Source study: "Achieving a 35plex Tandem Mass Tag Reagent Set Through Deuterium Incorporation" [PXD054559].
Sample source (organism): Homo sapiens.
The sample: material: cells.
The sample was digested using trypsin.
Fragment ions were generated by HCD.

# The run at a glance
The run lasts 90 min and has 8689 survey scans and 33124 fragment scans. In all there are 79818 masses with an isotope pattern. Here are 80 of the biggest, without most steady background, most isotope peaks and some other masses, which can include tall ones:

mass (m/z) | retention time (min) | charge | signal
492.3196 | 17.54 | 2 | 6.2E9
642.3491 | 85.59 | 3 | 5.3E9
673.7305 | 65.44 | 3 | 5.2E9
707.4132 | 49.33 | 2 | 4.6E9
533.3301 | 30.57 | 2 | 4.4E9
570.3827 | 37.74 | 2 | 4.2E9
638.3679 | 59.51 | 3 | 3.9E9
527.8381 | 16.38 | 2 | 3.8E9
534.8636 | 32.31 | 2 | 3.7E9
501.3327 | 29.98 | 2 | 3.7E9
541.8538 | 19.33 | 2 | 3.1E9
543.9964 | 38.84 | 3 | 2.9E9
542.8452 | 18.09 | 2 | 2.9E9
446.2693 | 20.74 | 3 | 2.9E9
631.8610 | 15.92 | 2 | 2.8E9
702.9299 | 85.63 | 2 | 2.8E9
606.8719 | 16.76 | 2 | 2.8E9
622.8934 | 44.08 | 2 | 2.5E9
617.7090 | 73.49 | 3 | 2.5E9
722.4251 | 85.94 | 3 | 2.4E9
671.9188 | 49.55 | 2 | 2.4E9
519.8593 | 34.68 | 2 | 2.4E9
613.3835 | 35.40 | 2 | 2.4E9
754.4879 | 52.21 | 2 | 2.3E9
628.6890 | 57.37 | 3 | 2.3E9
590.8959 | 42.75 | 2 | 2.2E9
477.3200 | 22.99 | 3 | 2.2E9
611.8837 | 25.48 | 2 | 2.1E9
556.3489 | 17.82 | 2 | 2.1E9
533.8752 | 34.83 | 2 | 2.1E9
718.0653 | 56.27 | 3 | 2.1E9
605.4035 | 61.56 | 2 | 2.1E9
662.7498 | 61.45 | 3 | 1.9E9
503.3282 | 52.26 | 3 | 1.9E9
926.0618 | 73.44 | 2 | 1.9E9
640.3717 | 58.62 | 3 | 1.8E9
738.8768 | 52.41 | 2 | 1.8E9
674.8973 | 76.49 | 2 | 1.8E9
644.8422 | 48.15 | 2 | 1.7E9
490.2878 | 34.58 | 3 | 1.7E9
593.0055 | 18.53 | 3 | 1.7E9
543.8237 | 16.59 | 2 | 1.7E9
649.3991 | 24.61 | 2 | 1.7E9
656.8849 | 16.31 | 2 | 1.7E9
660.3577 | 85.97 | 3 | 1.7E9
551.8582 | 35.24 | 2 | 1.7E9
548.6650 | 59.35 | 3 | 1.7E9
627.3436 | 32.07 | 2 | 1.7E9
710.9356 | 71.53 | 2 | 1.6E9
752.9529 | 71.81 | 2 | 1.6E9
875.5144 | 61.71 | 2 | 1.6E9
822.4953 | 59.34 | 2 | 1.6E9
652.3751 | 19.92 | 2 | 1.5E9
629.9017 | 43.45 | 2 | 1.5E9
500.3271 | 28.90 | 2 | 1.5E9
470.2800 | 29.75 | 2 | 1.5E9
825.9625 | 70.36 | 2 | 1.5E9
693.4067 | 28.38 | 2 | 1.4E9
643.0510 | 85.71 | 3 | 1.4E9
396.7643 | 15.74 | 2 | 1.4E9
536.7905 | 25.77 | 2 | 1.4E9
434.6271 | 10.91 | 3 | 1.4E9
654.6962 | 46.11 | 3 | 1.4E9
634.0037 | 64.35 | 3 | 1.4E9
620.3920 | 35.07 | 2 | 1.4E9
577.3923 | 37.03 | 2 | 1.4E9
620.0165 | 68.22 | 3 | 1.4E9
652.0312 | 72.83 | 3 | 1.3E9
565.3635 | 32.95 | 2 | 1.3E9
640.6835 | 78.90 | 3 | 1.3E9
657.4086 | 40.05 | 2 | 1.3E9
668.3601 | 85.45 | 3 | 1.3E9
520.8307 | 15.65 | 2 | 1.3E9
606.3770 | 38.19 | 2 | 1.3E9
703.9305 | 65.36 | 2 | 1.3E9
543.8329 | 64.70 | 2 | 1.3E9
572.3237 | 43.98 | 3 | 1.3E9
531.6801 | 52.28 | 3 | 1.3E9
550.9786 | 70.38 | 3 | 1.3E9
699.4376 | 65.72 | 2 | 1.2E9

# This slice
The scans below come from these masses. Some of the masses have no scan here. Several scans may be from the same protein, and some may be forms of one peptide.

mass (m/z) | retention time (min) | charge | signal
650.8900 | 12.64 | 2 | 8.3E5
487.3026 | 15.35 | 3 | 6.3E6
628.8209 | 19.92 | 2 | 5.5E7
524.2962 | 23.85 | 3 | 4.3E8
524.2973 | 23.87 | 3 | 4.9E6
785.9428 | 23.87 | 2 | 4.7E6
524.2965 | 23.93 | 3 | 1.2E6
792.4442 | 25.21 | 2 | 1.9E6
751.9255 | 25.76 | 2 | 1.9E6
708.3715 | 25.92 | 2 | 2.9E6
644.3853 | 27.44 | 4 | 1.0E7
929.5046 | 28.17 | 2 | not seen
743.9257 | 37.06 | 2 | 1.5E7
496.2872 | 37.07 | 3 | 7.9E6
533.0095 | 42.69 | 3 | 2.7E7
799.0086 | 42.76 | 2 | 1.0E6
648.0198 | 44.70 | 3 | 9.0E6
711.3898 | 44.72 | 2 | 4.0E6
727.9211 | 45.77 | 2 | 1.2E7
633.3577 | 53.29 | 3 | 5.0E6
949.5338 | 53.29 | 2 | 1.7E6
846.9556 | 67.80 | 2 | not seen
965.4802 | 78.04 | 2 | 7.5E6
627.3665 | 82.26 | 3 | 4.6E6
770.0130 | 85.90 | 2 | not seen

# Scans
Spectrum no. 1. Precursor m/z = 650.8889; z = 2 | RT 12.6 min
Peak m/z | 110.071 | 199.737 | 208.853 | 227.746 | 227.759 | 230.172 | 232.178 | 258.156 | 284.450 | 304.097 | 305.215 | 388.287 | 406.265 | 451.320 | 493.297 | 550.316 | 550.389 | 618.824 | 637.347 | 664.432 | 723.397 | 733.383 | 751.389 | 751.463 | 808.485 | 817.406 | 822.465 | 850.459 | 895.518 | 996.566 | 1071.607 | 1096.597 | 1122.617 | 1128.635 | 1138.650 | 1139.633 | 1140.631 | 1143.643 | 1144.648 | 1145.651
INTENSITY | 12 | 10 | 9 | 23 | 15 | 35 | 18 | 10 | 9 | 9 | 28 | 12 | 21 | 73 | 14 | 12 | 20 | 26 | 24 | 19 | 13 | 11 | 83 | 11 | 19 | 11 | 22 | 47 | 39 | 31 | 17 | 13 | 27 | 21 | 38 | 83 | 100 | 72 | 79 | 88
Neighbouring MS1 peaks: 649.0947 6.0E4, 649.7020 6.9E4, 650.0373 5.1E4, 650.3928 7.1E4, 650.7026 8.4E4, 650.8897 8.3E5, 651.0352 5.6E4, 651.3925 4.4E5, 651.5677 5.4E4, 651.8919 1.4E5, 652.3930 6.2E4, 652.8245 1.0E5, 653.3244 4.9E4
Rank 1: (+304.21)-TSGSNVK(+304.21) (prob. 99%)
From: ATP synthase F(1) complex subunit epsilon, mitochondrial (ATP5F1E, P56381)
What each peak is: {"whole tag": 305.215, "b1": 406.265, "y1": 451.320, "b2": 493.297, "b3": 550.316, "y2": 550.389, "b4": 637.347, "y3": 664.432, "a5": 723.397, "b5-H2O": 733.383, "b5": 751.389, "y4": 751.463, "y5": 808.485, "a6": 822.465, "b6": 850.459, "y6": 895.518}

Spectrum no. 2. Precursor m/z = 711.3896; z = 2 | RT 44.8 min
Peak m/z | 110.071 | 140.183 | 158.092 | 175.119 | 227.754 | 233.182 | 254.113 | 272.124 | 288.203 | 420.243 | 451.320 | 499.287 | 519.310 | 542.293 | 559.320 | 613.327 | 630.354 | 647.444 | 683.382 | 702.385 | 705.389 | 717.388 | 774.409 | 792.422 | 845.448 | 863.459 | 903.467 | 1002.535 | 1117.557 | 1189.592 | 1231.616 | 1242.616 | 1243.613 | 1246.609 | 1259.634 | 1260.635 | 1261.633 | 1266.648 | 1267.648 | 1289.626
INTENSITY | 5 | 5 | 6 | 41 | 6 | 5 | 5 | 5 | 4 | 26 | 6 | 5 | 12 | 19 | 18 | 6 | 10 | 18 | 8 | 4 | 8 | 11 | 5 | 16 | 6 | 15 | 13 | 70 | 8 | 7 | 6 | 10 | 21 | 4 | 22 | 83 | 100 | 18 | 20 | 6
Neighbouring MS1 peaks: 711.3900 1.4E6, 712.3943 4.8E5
Rank 1: (+304.21)-DVWSAPSSLR (prob. 99%)
From: Ubiquitin carboxyl-terminal hydrolase 43 (USP43, Q70EL4)
What each peak is: {"y1-NH3": 158.092, "y1": 175.119, "internal PSS-H2O": 254.113, "internal PSS": 272.124, "y2": 288.203, "b1": 420.243, "b2": 519.310, "y5-NH3": 542.293, "y5": 559.320, "y6-NH3": 613.327, "y6": 630.354, "parent-H2O^2": 702.385, "b3": 705.389, "y7": 717.388, "b4-H2O": 774.409, "b4": 792.422, "b5-H2O": 845.448, "b5": 863.459, "y8": 903.467, "y9": 1002.535}

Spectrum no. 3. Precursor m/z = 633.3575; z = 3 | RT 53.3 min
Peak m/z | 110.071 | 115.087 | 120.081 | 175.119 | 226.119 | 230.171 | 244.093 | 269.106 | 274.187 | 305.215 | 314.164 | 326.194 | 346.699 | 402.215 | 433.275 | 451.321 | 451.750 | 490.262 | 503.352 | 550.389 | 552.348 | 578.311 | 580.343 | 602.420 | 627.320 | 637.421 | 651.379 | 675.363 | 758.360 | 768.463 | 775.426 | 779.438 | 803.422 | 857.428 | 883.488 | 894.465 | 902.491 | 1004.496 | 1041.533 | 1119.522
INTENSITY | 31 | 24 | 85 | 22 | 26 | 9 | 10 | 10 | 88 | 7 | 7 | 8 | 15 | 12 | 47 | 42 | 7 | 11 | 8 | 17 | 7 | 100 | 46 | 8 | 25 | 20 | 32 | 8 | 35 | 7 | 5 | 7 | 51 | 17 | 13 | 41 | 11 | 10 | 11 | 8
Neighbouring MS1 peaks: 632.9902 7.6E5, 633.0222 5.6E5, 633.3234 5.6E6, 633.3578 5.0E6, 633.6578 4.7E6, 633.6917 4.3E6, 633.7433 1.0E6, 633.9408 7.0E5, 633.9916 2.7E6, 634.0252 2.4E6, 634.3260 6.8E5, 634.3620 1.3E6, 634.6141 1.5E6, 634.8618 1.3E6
Rank 1: (+304.21)-GTDPQVIDMSVK(+304.21) (prob. 99%)
From: Intermembrane lipid transfer protein VPS13A (VPS13A, Q96RL7)
What each peak is: {"whole tag": 305.215, "y1": 451.321, "y2": 550.389, "b3": 578.311, "y3": 637.421, "b4": 675.363, "y4": 768.463, "a5": 775.426, "b5": 803.422, "y5": 883.488, "b6": 902.491}
Likely interfering peptide: (+304.21)-QFAQDFVMHTDVR [z=3] - y1 175.119, y2 274.187, y4 490.262, b2 580.343, y5 627.320, b3 651.379, y6 758.360, b4 779.438, y7 857.428, b5 894.465, y8 1004.496, b6 1041.533, y9 1119.522

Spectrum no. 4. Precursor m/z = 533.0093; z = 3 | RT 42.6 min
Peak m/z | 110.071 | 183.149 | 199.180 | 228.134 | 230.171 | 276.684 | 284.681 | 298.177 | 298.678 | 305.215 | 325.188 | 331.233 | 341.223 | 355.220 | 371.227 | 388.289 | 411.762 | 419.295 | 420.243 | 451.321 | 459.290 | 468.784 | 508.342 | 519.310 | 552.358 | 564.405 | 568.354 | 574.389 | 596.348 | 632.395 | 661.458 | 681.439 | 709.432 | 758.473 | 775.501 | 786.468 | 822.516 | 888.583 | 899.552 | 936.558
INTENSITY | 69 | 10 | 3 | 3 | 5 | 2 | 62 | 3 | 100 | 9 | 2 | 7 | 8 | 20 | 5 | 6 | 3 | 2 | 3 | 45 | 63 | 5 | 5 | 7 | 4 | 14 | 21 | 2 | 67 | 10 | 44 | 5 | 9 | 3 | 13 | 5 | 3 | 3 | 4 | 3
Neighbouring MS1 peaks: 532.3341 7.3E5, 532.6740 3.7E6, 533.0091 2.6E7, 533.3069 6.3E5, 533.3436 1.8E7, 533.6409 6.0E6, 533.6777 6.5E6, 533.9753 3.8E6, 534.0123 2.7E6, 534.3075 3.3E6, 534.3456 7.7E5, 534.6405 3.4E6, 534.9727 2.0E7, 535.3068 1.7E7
Rank 1: (+304.21)-PGHIINPIK(+304.21) (prob. 99%)
From: U3 small nucleolar RNA-associated protein 14 homolog A (UTP14A, Q9BVJ6)
What each peak is: {"immonium H": 110.071, "internal IN": 228.134, "b3^2": 298.678, "whole tag": 305.215, "internal INP": 325.188, "y3^2": 331.233, "b4^2": 355.220, "b5^2": 411.762, "y1": 451.321, "b2": 459.290, "b6^2": 468.784, "y2": 564.405, "a3": 568.354, "b3": 596.348, "y3": 661.458, "a4": 681.439, "b4": 709.432, "y4-NH3": 758.473, "y4": 775.501, "b5": 822.516, "y5": 888.583, "b6": 936.558}

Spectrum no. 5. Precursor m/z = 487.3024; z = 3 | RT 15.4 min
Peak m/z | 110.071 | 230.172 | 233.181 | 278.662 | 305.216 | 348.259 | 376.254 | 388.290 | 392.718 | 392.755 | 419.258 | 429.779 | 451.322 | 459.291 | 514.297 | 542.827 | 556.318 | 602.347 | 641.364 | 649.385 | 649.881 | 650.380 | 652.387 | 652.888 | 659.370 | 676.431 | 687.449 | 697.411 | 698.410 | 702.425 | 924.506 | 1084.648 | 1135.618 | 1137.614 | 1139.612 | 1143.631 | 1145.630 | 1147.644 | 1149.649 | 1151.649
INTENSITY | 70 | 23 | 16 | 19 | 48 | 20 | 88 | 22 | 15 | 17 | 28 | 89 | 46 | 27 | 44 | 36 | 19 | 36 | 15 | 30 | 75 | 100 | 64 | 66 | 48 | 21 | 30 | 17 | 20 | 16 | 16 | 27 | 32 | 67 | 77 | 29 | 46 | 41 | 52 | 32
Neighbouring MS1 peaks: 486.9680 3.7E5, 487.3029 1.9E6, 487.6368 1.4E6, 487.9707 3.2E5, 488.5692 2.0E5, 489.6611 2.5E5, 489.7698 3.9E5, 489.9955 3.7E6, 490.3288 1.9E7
Rank 1: (+304.21)-APEGPPRK(+304.21) (prob. 95%)
From: U3 small nucleolar RNA-associated protein 14 homolog A (UTP14A, Q9BVJ6) (or a close relative)
What each peak is: {"whole tag": 305.216, "a1": 348.259, "b1": 376.254, "y4-NH3^2": 392.755, "y5^2": 429.779, "y1": 451.322, "y7^2": 542.827, "b3": 602.347, "b4-H2O": 641.364, "b4": 659.370, "y3-NH3": 687.449, "y7": 1084.648}

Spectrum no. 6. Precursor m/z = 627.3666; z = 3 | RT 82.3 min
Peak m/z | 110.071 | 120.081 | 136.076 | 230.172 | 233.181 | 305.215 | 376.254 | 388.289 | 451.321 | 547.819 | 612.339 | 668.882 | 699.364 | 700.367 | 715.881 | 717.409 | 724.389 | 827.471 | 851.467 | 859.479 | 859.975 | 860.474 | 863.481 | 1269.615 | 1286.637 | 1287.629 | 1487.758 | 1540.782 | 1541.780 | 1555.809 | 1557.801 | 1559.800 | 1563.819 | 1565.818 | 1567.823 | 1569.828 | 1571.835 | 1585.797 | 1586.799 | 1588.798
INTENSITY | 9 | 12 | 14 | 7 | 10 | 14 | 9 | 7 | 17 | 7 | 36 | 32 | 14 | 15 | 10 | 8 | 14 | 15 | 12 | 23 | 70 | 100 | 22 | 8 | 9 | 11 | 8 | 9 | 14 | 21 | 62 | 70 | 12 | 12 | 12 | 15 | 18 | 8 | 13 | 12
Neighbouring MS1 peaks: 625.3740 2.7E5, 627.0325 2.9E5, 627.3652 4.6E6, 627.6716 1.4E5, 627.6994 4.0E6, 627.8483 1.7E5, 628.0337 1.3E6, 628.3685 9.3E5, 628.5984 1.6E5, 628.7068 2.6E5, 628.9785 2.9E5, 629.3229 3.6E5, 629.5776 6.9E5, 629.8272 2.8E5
Rank 1: no confident match

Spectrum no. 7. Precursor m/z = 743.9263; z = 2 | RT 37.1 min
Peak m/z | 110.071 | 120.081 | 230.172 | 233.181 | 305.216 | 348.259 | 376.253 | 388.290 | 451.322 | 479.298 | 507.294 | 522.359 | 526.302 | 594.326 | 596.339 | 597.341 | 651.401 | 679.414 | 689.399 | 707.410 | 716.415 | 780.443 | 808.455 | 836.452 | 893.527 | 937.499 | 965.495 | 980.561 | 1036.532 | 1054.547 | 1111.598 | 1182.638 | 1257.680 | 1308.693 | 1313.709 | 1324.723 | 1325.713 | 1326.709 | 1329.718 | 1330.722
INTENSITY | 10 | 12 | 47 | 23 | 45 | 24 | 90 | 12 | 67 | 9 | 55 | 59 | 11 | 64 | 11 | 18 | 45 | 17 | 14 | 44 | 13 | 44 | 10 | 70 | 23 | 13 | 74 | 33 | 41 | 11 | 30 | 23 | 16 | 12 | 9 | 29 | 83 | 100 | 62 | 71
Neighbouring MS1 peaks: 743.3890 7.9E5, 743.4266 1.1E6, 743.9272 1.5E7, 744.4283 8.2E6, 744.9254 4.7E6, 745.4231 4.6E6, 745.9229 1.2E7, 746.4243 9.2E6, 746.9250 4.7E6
Rank 1: (+304.21)-AMSLEEAK(+304.21) (prob. 99%)
From: U3 small nucleolar RNA-associated protein 14 homolog A (UTP14A, Q9BVJ6) (or a close relative)
What each peak is: {"whole tag": 305.216, "a1": 348.259, "b1": 376.253, "y1": 451.322, "a2": 479.298, "b2": 507.294, "y2": 522.359, "b3": 594.326, "y3": 651.401, "a4": 679.414, "b4-H2O": 689.399, "b4": 707.410, "y4": 780.443, "a5": 808.455, "b5": 836.452, "y5": 893.527, "a6": 937.499, "b6": 965.495, "y6": 980.561, "b7": 1036.532, "y7": 1111.598}

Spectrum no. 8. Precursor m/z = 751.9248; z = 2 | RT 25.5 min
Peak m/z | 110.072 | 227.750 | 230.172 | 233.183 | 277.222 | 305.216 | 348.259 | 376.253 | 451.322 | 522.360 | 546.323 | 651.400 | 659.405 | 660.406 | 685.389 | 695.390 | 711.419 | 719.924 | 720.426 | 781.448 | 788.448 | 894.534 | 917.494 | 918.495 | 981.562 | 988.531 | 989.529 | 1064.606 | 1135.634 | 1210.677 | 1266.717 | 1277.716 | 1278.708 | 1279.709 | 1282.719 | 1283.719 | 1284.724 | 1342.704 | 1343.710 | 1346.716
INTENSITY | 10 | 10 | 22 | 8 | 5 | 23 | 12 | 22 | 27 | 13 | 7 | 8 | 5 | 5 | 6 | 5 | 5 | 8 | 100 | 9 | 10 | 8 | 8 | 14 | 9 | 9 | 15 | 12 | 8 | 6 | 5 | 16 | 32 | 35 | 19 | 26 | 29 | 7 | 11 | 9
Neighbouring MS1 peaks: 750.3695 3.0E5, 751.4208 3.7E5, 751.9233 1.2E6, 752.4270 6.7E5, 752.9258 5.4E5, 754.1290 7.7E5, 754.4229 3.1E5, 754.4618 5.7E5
Against scan 7, the neutral mass is about 16.00 Da heavier. Recurring here: scan 7's b1, y1, y2 and y3.
Rank 1: (+304.21)-AM(+15.99)SLEEAK(+304.21) (prob. 90%)
From: U3 small nucleolar RNA-associated protein 14 homolog A (UTP14A, Q9BVJ6) (or a close relative)
What each peak is: {"whole tag": 305.216, "a1": 348.259, "b1": 376.253, "y1": 451.322, "y2": 522.360, "b3-CH4SO": 546.323, "y3": 651.400, "b4-CH4SO": 659.405, "parent-CH4SO^2": 719.924, "b5-CH4SO": 788.448, "b6-CH4SO": 917.494, "b7-CH4SO": 988.531}

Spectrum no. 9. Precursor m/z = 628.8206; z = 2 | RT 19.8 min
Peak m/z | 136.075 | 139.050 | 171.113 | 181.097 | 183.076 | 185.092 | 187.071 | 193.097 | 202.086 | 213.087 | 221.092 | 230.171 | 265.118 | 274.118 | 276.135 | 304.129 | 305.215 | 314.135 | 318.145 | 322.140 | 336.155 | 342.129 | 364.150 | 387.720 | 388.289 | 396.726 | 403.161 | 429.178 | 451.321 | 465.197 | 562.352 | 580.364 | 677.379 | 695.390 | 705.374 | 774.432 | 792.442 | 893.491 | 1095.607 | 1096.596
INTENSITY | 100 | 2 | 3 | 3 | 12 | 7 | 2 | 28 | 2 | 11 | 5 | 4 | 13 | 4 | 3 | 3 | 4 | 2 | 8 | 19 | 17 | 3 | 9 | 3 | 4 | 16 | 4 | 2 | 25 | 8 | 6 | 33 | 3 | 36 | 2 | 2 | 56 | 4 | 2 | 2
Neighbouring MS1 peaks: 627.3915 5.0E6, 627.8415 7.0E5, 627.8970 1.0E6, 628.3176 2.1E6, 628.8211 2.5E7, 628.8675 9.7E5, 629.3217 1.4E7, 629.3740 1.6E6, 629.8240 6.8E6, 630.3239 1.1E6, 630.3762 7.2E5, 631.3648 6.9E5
Rank 1: (+42.01)-TGYTPDEK(+304.21) (prob. 99%)
From: NADH dehydrogenase [ubiquinone] 1 beta subcomplex subunit 6 (NDUFB6, O95139)
What each peak is: {"immonium Y": 136.075, "b2-H2O": 183.076, "internal PD-CO": 185.092, "internal GY-CO": 193.097, "internal PD": 213.087, "internal GY": 221.092, "internal YT": 265.118, "internal GYT-H2O": 304.129, "whole tag": 305.215, "internal TPD": 314.135, "internal GYT": 322.140, "a3": 336.155, "internal PDE": 342.129, "b3": 364.150, "y4-H2O^2": 387.720, "y4^2": 396.726, "y1": 451.321, "b4": 465.197, "y2-H2O": 562.352, "y2": 580.364, "y3-H2O": 677.379, "y3": 695.390, "y4-H2O": 774.432, "y4": 792.442, "y5": 893.491}

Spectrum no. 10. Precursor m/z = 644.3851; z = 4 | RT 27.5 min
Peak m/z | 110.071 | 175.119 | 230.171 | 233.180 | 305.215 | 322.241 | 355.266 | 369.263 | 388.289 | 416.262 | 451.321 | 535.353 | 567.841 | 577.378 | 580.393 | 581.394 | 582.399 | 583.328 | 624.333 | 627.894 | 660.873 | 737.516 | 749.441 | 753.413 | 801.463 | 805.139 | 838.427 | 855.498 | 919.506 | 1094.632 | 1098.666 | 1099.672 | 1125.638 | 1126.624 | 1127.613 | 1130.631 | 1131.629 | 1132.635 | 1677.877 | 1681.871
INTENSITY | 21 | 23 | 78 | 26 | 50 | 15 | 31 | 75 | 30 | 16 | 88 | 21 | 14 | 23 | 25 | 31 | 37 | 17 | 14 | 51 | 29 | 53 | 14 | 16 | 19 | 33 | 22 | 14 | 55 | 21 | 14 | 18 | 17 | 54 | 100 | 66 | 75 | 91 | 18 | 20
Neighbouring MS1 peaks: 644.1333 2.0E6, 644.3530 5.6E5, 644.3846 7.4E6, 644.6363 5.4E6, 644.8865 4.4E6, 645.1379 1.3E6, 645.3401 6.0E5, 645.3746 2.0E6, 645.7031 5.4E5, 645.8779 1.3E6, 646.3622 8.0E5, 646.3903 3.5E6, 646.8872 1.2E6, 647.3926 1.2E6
Rank 1: (+304.21)-K(+304.21)PNEGADGQWK(+304.21)K(+304.21) (prob. 99%)
From: SERPINE1 mRNA-binding protein 1 (SERBP1, Q8NC51)
What each peak is: {"whole tag": 305.215, "b1^2": 369.263, "y1": 451.321, "y3^2": 535.353, "b5^2": 567.841, "y5^2": 627.894, "b7^2": 660.873, "b1": 737.516, "y8^2": 749.441, "b9^2": 753.413, "y11^2": 919.506}

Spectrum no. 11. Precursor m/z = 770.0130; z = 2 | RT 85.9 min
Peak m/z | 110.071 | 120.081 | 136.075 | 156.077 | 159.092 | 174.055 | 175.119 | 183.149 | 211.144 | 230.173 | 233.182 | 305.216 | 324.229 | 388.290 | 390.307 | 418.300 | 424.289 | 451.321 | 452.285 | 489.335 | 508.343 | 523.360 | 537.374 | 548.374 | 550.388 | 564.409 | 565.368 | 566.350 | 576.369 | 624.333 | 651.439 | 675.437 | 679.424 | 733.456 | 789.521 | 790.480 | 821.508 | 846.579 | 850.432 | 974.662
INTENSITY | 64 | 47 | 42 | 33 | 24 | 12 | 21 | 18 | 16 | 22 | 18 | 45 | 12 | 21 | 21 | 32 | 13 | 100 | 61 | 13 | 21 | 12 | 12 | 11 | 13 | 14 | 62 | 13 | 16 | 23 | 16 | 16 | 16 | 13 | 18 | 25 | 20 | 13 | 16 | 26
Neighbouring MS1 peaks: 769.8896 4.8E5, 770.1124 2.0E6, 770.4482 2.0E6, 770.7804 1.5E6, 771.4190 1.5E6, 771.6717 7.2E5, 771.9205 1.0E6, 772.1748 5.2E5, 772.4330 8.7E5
Rank 1: (+304.21)-FIPLITVK(+304.21) (prob. 60%)
From: RNA polymerase I-specific transcription initiation factor RRN3 (RRN3, Q9NYV6), if the peptide is right
What each peak is: {"immonium F": 120.081, "whole tag": 305.216, "internal IPL": 324.229, "a1": 424.289, "y1": 451.321, "b1": 452.285, "a2": 537.374, "y2": 550.388, "b2": 565.368, "y3": 651.439, "y6": 974.662}

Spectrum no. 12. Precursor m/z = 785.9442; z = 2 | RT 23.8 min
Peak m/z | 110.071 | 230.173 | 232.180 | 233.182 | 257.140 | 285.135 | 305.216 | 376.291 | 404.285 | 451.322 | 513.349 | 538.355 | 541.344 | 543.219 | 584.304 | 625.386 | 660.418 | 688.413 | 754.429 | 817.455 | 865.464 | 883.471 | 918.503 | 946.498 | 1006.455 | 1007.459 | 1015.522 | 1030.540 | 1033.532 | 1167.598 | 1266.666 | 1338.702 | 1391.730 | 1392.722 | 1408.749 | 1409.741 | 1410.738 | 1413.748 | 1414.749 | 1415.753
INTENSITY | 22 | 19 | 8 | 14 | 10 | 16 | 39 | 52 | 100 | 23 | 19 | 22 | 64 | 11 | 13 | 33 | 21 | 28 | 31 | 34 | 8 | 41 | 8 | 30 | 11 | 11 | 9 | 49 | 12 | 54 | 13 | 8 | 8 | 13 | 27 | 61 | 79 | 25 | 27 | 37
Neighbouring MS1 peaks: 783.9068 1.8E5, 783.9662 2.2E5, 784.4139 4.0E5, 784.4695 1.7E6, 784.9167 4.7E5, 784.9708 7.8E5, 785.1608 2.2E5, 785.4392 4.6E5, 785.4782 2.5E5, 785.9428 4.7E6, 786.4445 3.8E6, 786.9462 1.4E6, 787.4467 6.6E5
Rank 1: (+304.21)-VHFEESSK(+304.21) (prob. 99%)
From: X-ray repair cross-complementing protein 6 (XRCC6, P12956)
What each peak is: {"immonium H": 110.071, "internal HF-CO": 257.140, "internal HF": 285.135, "whole tag": 305.216, "a1": 376.291, "b1": 404.285, "y1": 451.322, "a2": 513.349, "y2": 538.355, "b2": 541.344, "internal HFEE": 543.219, "y7^2": 584.304, "y3": 625.386, "a3": 660.418, "b3": 688.413, "y4": 754.429, "b4": 817.455, "y5-H2O": 865.464, "y5": 883.471, "a5": 918.503, "b5": 946.498, "b6-H2O": 1015.522, "y6": 1030.540, "b6": 1033.532, "y7": 1167.598}

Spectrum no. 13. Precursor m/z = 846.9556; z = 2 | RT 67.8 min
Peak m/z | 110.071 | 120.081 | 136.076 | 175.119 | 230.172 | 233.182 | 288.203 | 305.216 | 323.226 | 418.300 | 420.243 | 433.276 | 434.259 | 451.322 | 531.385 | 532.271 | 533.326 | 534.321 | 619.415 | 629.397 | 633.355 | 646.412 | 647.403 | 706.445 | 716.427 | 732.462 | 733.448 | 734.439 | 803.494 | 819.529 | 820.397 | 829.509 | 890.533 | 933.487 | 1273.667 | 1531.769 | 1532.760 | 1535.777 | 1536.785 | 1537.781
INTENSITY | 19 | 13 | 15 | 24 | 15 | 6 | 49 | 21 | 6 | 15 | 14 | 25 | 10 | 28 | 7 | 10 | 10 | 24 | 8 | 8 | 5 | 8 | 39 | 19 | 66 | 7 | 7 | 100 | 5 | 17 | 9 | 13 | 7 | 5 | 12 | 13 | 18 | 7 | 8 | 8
Rank 1: (+304.21)-DIISIAEDEDLR (prob. 99%)
From: X-ray repair cross-complementing protein 6 (XRCC6, P12956)
What each peak is: {"y1": 175.119, "y2": 288.203, "whole tag": 305.216, "b1": 420.243, "y4": 532.271, "b2": 533.326, "b3": 646.412, "b4": 733.448, "y11": 1273.667}

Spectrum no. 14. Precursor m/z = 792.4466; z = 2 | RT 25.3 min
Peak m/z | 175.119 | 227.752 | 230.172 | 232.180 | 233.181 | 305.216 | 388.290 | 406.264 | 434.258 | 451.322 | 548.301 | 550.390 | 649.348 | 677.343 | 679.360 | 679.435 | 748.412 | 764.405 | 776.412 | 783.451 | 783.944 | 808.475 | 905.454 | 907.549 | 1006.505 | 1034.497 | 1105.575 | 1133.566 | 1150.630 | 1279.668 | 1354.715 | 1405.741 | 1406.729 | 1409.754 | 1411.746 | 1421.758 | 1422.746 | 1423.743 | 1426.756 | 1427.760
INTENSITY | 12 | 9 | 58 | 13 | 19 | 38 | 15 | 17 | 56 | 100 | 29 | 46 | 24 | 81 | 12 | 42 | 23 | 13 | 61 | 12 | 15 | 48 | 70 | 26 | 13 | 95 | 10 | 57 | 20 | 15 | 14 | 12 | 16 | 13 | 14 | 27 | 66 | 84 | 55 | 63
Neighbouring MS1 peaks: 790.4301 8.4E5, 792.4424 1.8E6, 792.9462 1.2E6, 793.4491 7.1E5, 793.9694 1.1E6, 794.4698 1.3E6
Rank 1: (+304.21)-ENEVEEVK(+304.21) (prob. 99%)
From: SERPINE1 mRNA-binding protein 1 (SERBP1, Q8NC51)
What each peak is: {"whole tag": 305.216, "a1": 406.264, "b1": 434.258, "y1": 451.322, "b2": 548.301, "y2": 550.390, "a3": 649.348, "b3": 677.343, "y3": 679.435, "a4": 748.412, "b4": 776.412, "y4": 808.475, "b5": 905.454, "y5": 907.549, "a6": 1006.505, "b6": 1034.497, "a7": 1105.575, "b7": 1133.566, "y7": 1150.630}

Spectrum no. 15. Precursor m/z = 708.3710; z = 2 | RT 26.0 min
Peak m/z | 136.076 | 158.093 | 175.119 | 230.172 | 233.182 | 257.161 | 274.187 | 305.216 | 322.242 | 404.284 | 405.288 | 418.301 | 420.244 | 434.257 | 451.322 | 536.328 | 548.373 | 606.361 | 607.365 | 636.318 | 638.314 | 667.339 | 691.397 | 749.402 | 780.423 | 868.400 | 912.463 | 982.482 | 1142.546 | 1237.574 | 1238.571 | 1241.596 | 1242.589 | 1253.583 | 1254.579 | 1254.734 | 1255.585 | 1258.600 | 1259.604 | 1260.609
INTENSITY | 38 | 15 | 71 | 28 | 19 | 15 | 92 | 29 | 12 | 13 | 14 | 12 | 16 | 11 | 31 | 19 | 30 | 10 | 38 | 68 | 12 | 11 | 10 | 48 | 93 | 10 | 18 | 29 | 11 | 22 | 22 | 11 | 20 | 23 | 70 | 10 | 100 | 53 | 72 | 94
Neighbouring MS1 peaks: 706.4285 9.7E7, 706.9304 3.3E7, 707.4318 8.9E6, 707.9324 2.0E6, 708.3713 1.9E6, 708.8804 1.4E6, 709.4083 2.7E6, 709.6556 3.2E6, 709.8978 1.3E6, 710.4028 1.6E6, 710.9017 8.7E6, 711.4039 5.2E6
Rank 1: (+304.21)-ESDIYTEVR (prob. 99%)
From: Cytoskeleton-associated protein 4 (CKAP4, Q07065)
What each peak is: {"immonium Y": 136.076, "y1-NH3": 158.093, "y1": 175.119, "y2-NH3": 257.161, "y2": 274.187, "whole tag": 305.216, "b1": 434.257, "b3": 636.318, "y5": 667.339, "b4": 749.402, "y6": 780.423, "b5": 912.463, "y8": 982.482, "b7": 1142.546}

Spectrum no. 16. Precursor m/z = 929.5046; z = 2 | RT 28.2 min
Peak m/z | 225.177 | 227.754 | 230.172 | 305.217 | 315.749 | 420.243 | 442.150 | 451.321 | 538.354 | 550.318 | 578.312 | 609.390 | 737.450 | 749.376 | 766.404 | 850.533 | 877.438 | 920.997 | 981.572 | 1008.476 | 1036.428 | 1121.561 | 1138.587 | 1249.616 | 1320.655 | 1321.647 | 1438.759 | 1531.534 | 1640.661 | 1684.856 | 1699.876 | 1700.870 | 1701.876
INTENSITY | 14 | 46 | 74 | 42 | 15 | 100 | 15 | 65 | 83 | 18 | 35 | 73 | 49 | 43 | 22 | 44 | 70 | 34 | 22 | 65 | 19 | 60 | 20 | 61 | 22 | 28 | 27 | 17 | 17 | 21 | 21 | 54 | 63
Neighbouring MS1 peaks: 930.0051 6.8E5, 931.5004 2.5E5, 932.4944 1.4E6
Rank 1: (+304.21)-DGTGNQMLQASK(+304.21) (prob. 99%)
From: a variant or close relative of Intermembrane lipid transfer protein VPS13A (VPS13A, Q96RL7)
What each peak is: {"whole tag": 305.217, "b1": 420.243, "y1": 451.321, "y2": 538.354, "a3": 550.318, "b3": 578.312, "y3": 609.390, "y4": 737.450, "b5": 749.376, "y5": 850.533, "b6": 877.438, "parent-NH3^2": 920.997, "y6": 981.572, "b7": 1008.476, "b8": 1121.561, "b9": 1249.616, "b10": 1320.655, "b10 iso1": 1321.647, "y11": 1438.759}

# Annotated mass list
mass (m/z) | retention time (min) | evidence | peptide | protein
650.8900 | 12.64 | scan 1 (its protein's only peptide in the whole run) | (+304.21)-TSGSNVK(+304.21) | ATP5F1E (rests on one peptide)
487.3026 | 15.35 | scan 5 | (+304.21)-APEGPPRK(+304.21) | UTP14A (or a close relative)
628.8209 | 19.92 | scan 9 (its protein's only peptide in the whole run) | (+42.01)-TGYTPDEK(+304.21) | NDUFB6 (rests on one peptide)
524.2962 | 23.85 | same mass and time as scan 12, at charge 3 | (+304.21)-VHFEESSK(+304.21) | XRCC6
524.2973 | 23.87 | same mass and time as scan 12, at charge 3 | (+304.21)-VHFEESSK(+304.21) | XRCC6
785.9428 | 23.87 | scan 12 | (+304.21)-VHFEESSK(+304.21) | XRCC6
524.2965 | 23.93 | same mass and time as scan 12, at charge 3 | (+304.21)-VHFEESSK(+304.21) | XRCC6
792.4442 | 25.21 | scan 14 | (+304.21)-ENEVEEVK(+304.21) | SERBP1
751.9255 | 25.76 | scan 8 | (+304.21)-AM(+15.99)SLEEAK(+304.21) | UTP14A (or a close relative)
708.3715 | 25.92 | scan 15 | (+304.21)-ESDIYTEVR | CKAP4
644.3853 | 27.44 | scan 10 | (+304.21)-K(+304.21)PNEGADGQWK(+304.21)K(+304.21) | SERBP1
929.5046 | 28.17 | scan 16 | (+304.21)-DGTGNQMLQASK(+304.21) | a variant or close relative of VPS13A
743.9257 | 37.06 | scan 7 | (+304.21)-AMSLEEAK(+304.21) | UTP14A (or a close relative)
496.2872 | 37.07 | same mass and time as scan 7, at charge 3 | (+304.21)-AMSLEEAK(+304.21) | UTP14A (or a close relative)
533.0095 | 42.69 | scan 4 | (+304.21)-PGHIINPIK(+304.21) | UTP14A
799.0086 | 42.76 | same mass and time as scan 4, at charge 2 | (+304.21)-PGHIINPIK(+304.21) | UTP14A
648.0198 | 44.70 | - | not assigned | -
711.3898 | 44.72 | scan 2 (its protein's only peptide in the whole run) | (+304.21)-DVWSAPSSLR | USP43 (rests on one peptide)
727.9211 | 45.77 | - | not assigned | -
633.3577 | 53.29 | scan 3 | (+304.21)-GTDPQVIDMSVK(+304.21) | VPS13A
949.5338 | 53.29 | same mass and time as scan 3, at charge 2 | (+304.21)-GTDPQVIDMSVK(+304.21) | VPS13A
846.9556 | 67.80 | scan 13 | (+304.21)-DIISIAEDEDLR | XRCC6
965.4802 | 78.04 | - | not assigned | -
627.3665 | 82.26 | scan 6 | not assigned | -
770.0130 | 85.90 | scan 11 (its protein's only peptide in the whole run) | (+304.21)-FIPLITVK(+304.21) (uncertain) | RRN3, if the peptide is right (rests on one peptide)

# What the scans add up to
- Scans 3 and 16: 2 peptides of Intermembrane lipid transfer protein VPS13A (VPS13A, Q96RL7) or of its close relatives.
- Scans 4, 5, 7 and 8: 3 peptides of U3 small nucleolar RNA-associated protein 14 homolog A (UTP14A, Q9BVJ6). These scans cover residues 214-221, 653-660 and 725-733 of its 771 residues. 2 of the peptides could also come from a close relative.
- Scans 10 and 14: 2 peptides of SERPINE1 mRNA-binding protein 1 (SERBP1, Q8NC51). These scans cover residues 274-281 and 310-321 of its 408 residues.
- Scans 12 and 13: 2 peptides of X-ray repair cross-complementing protein 6 (XRCC6, P12956). These scans cover residues 219-238 of its 609 residues.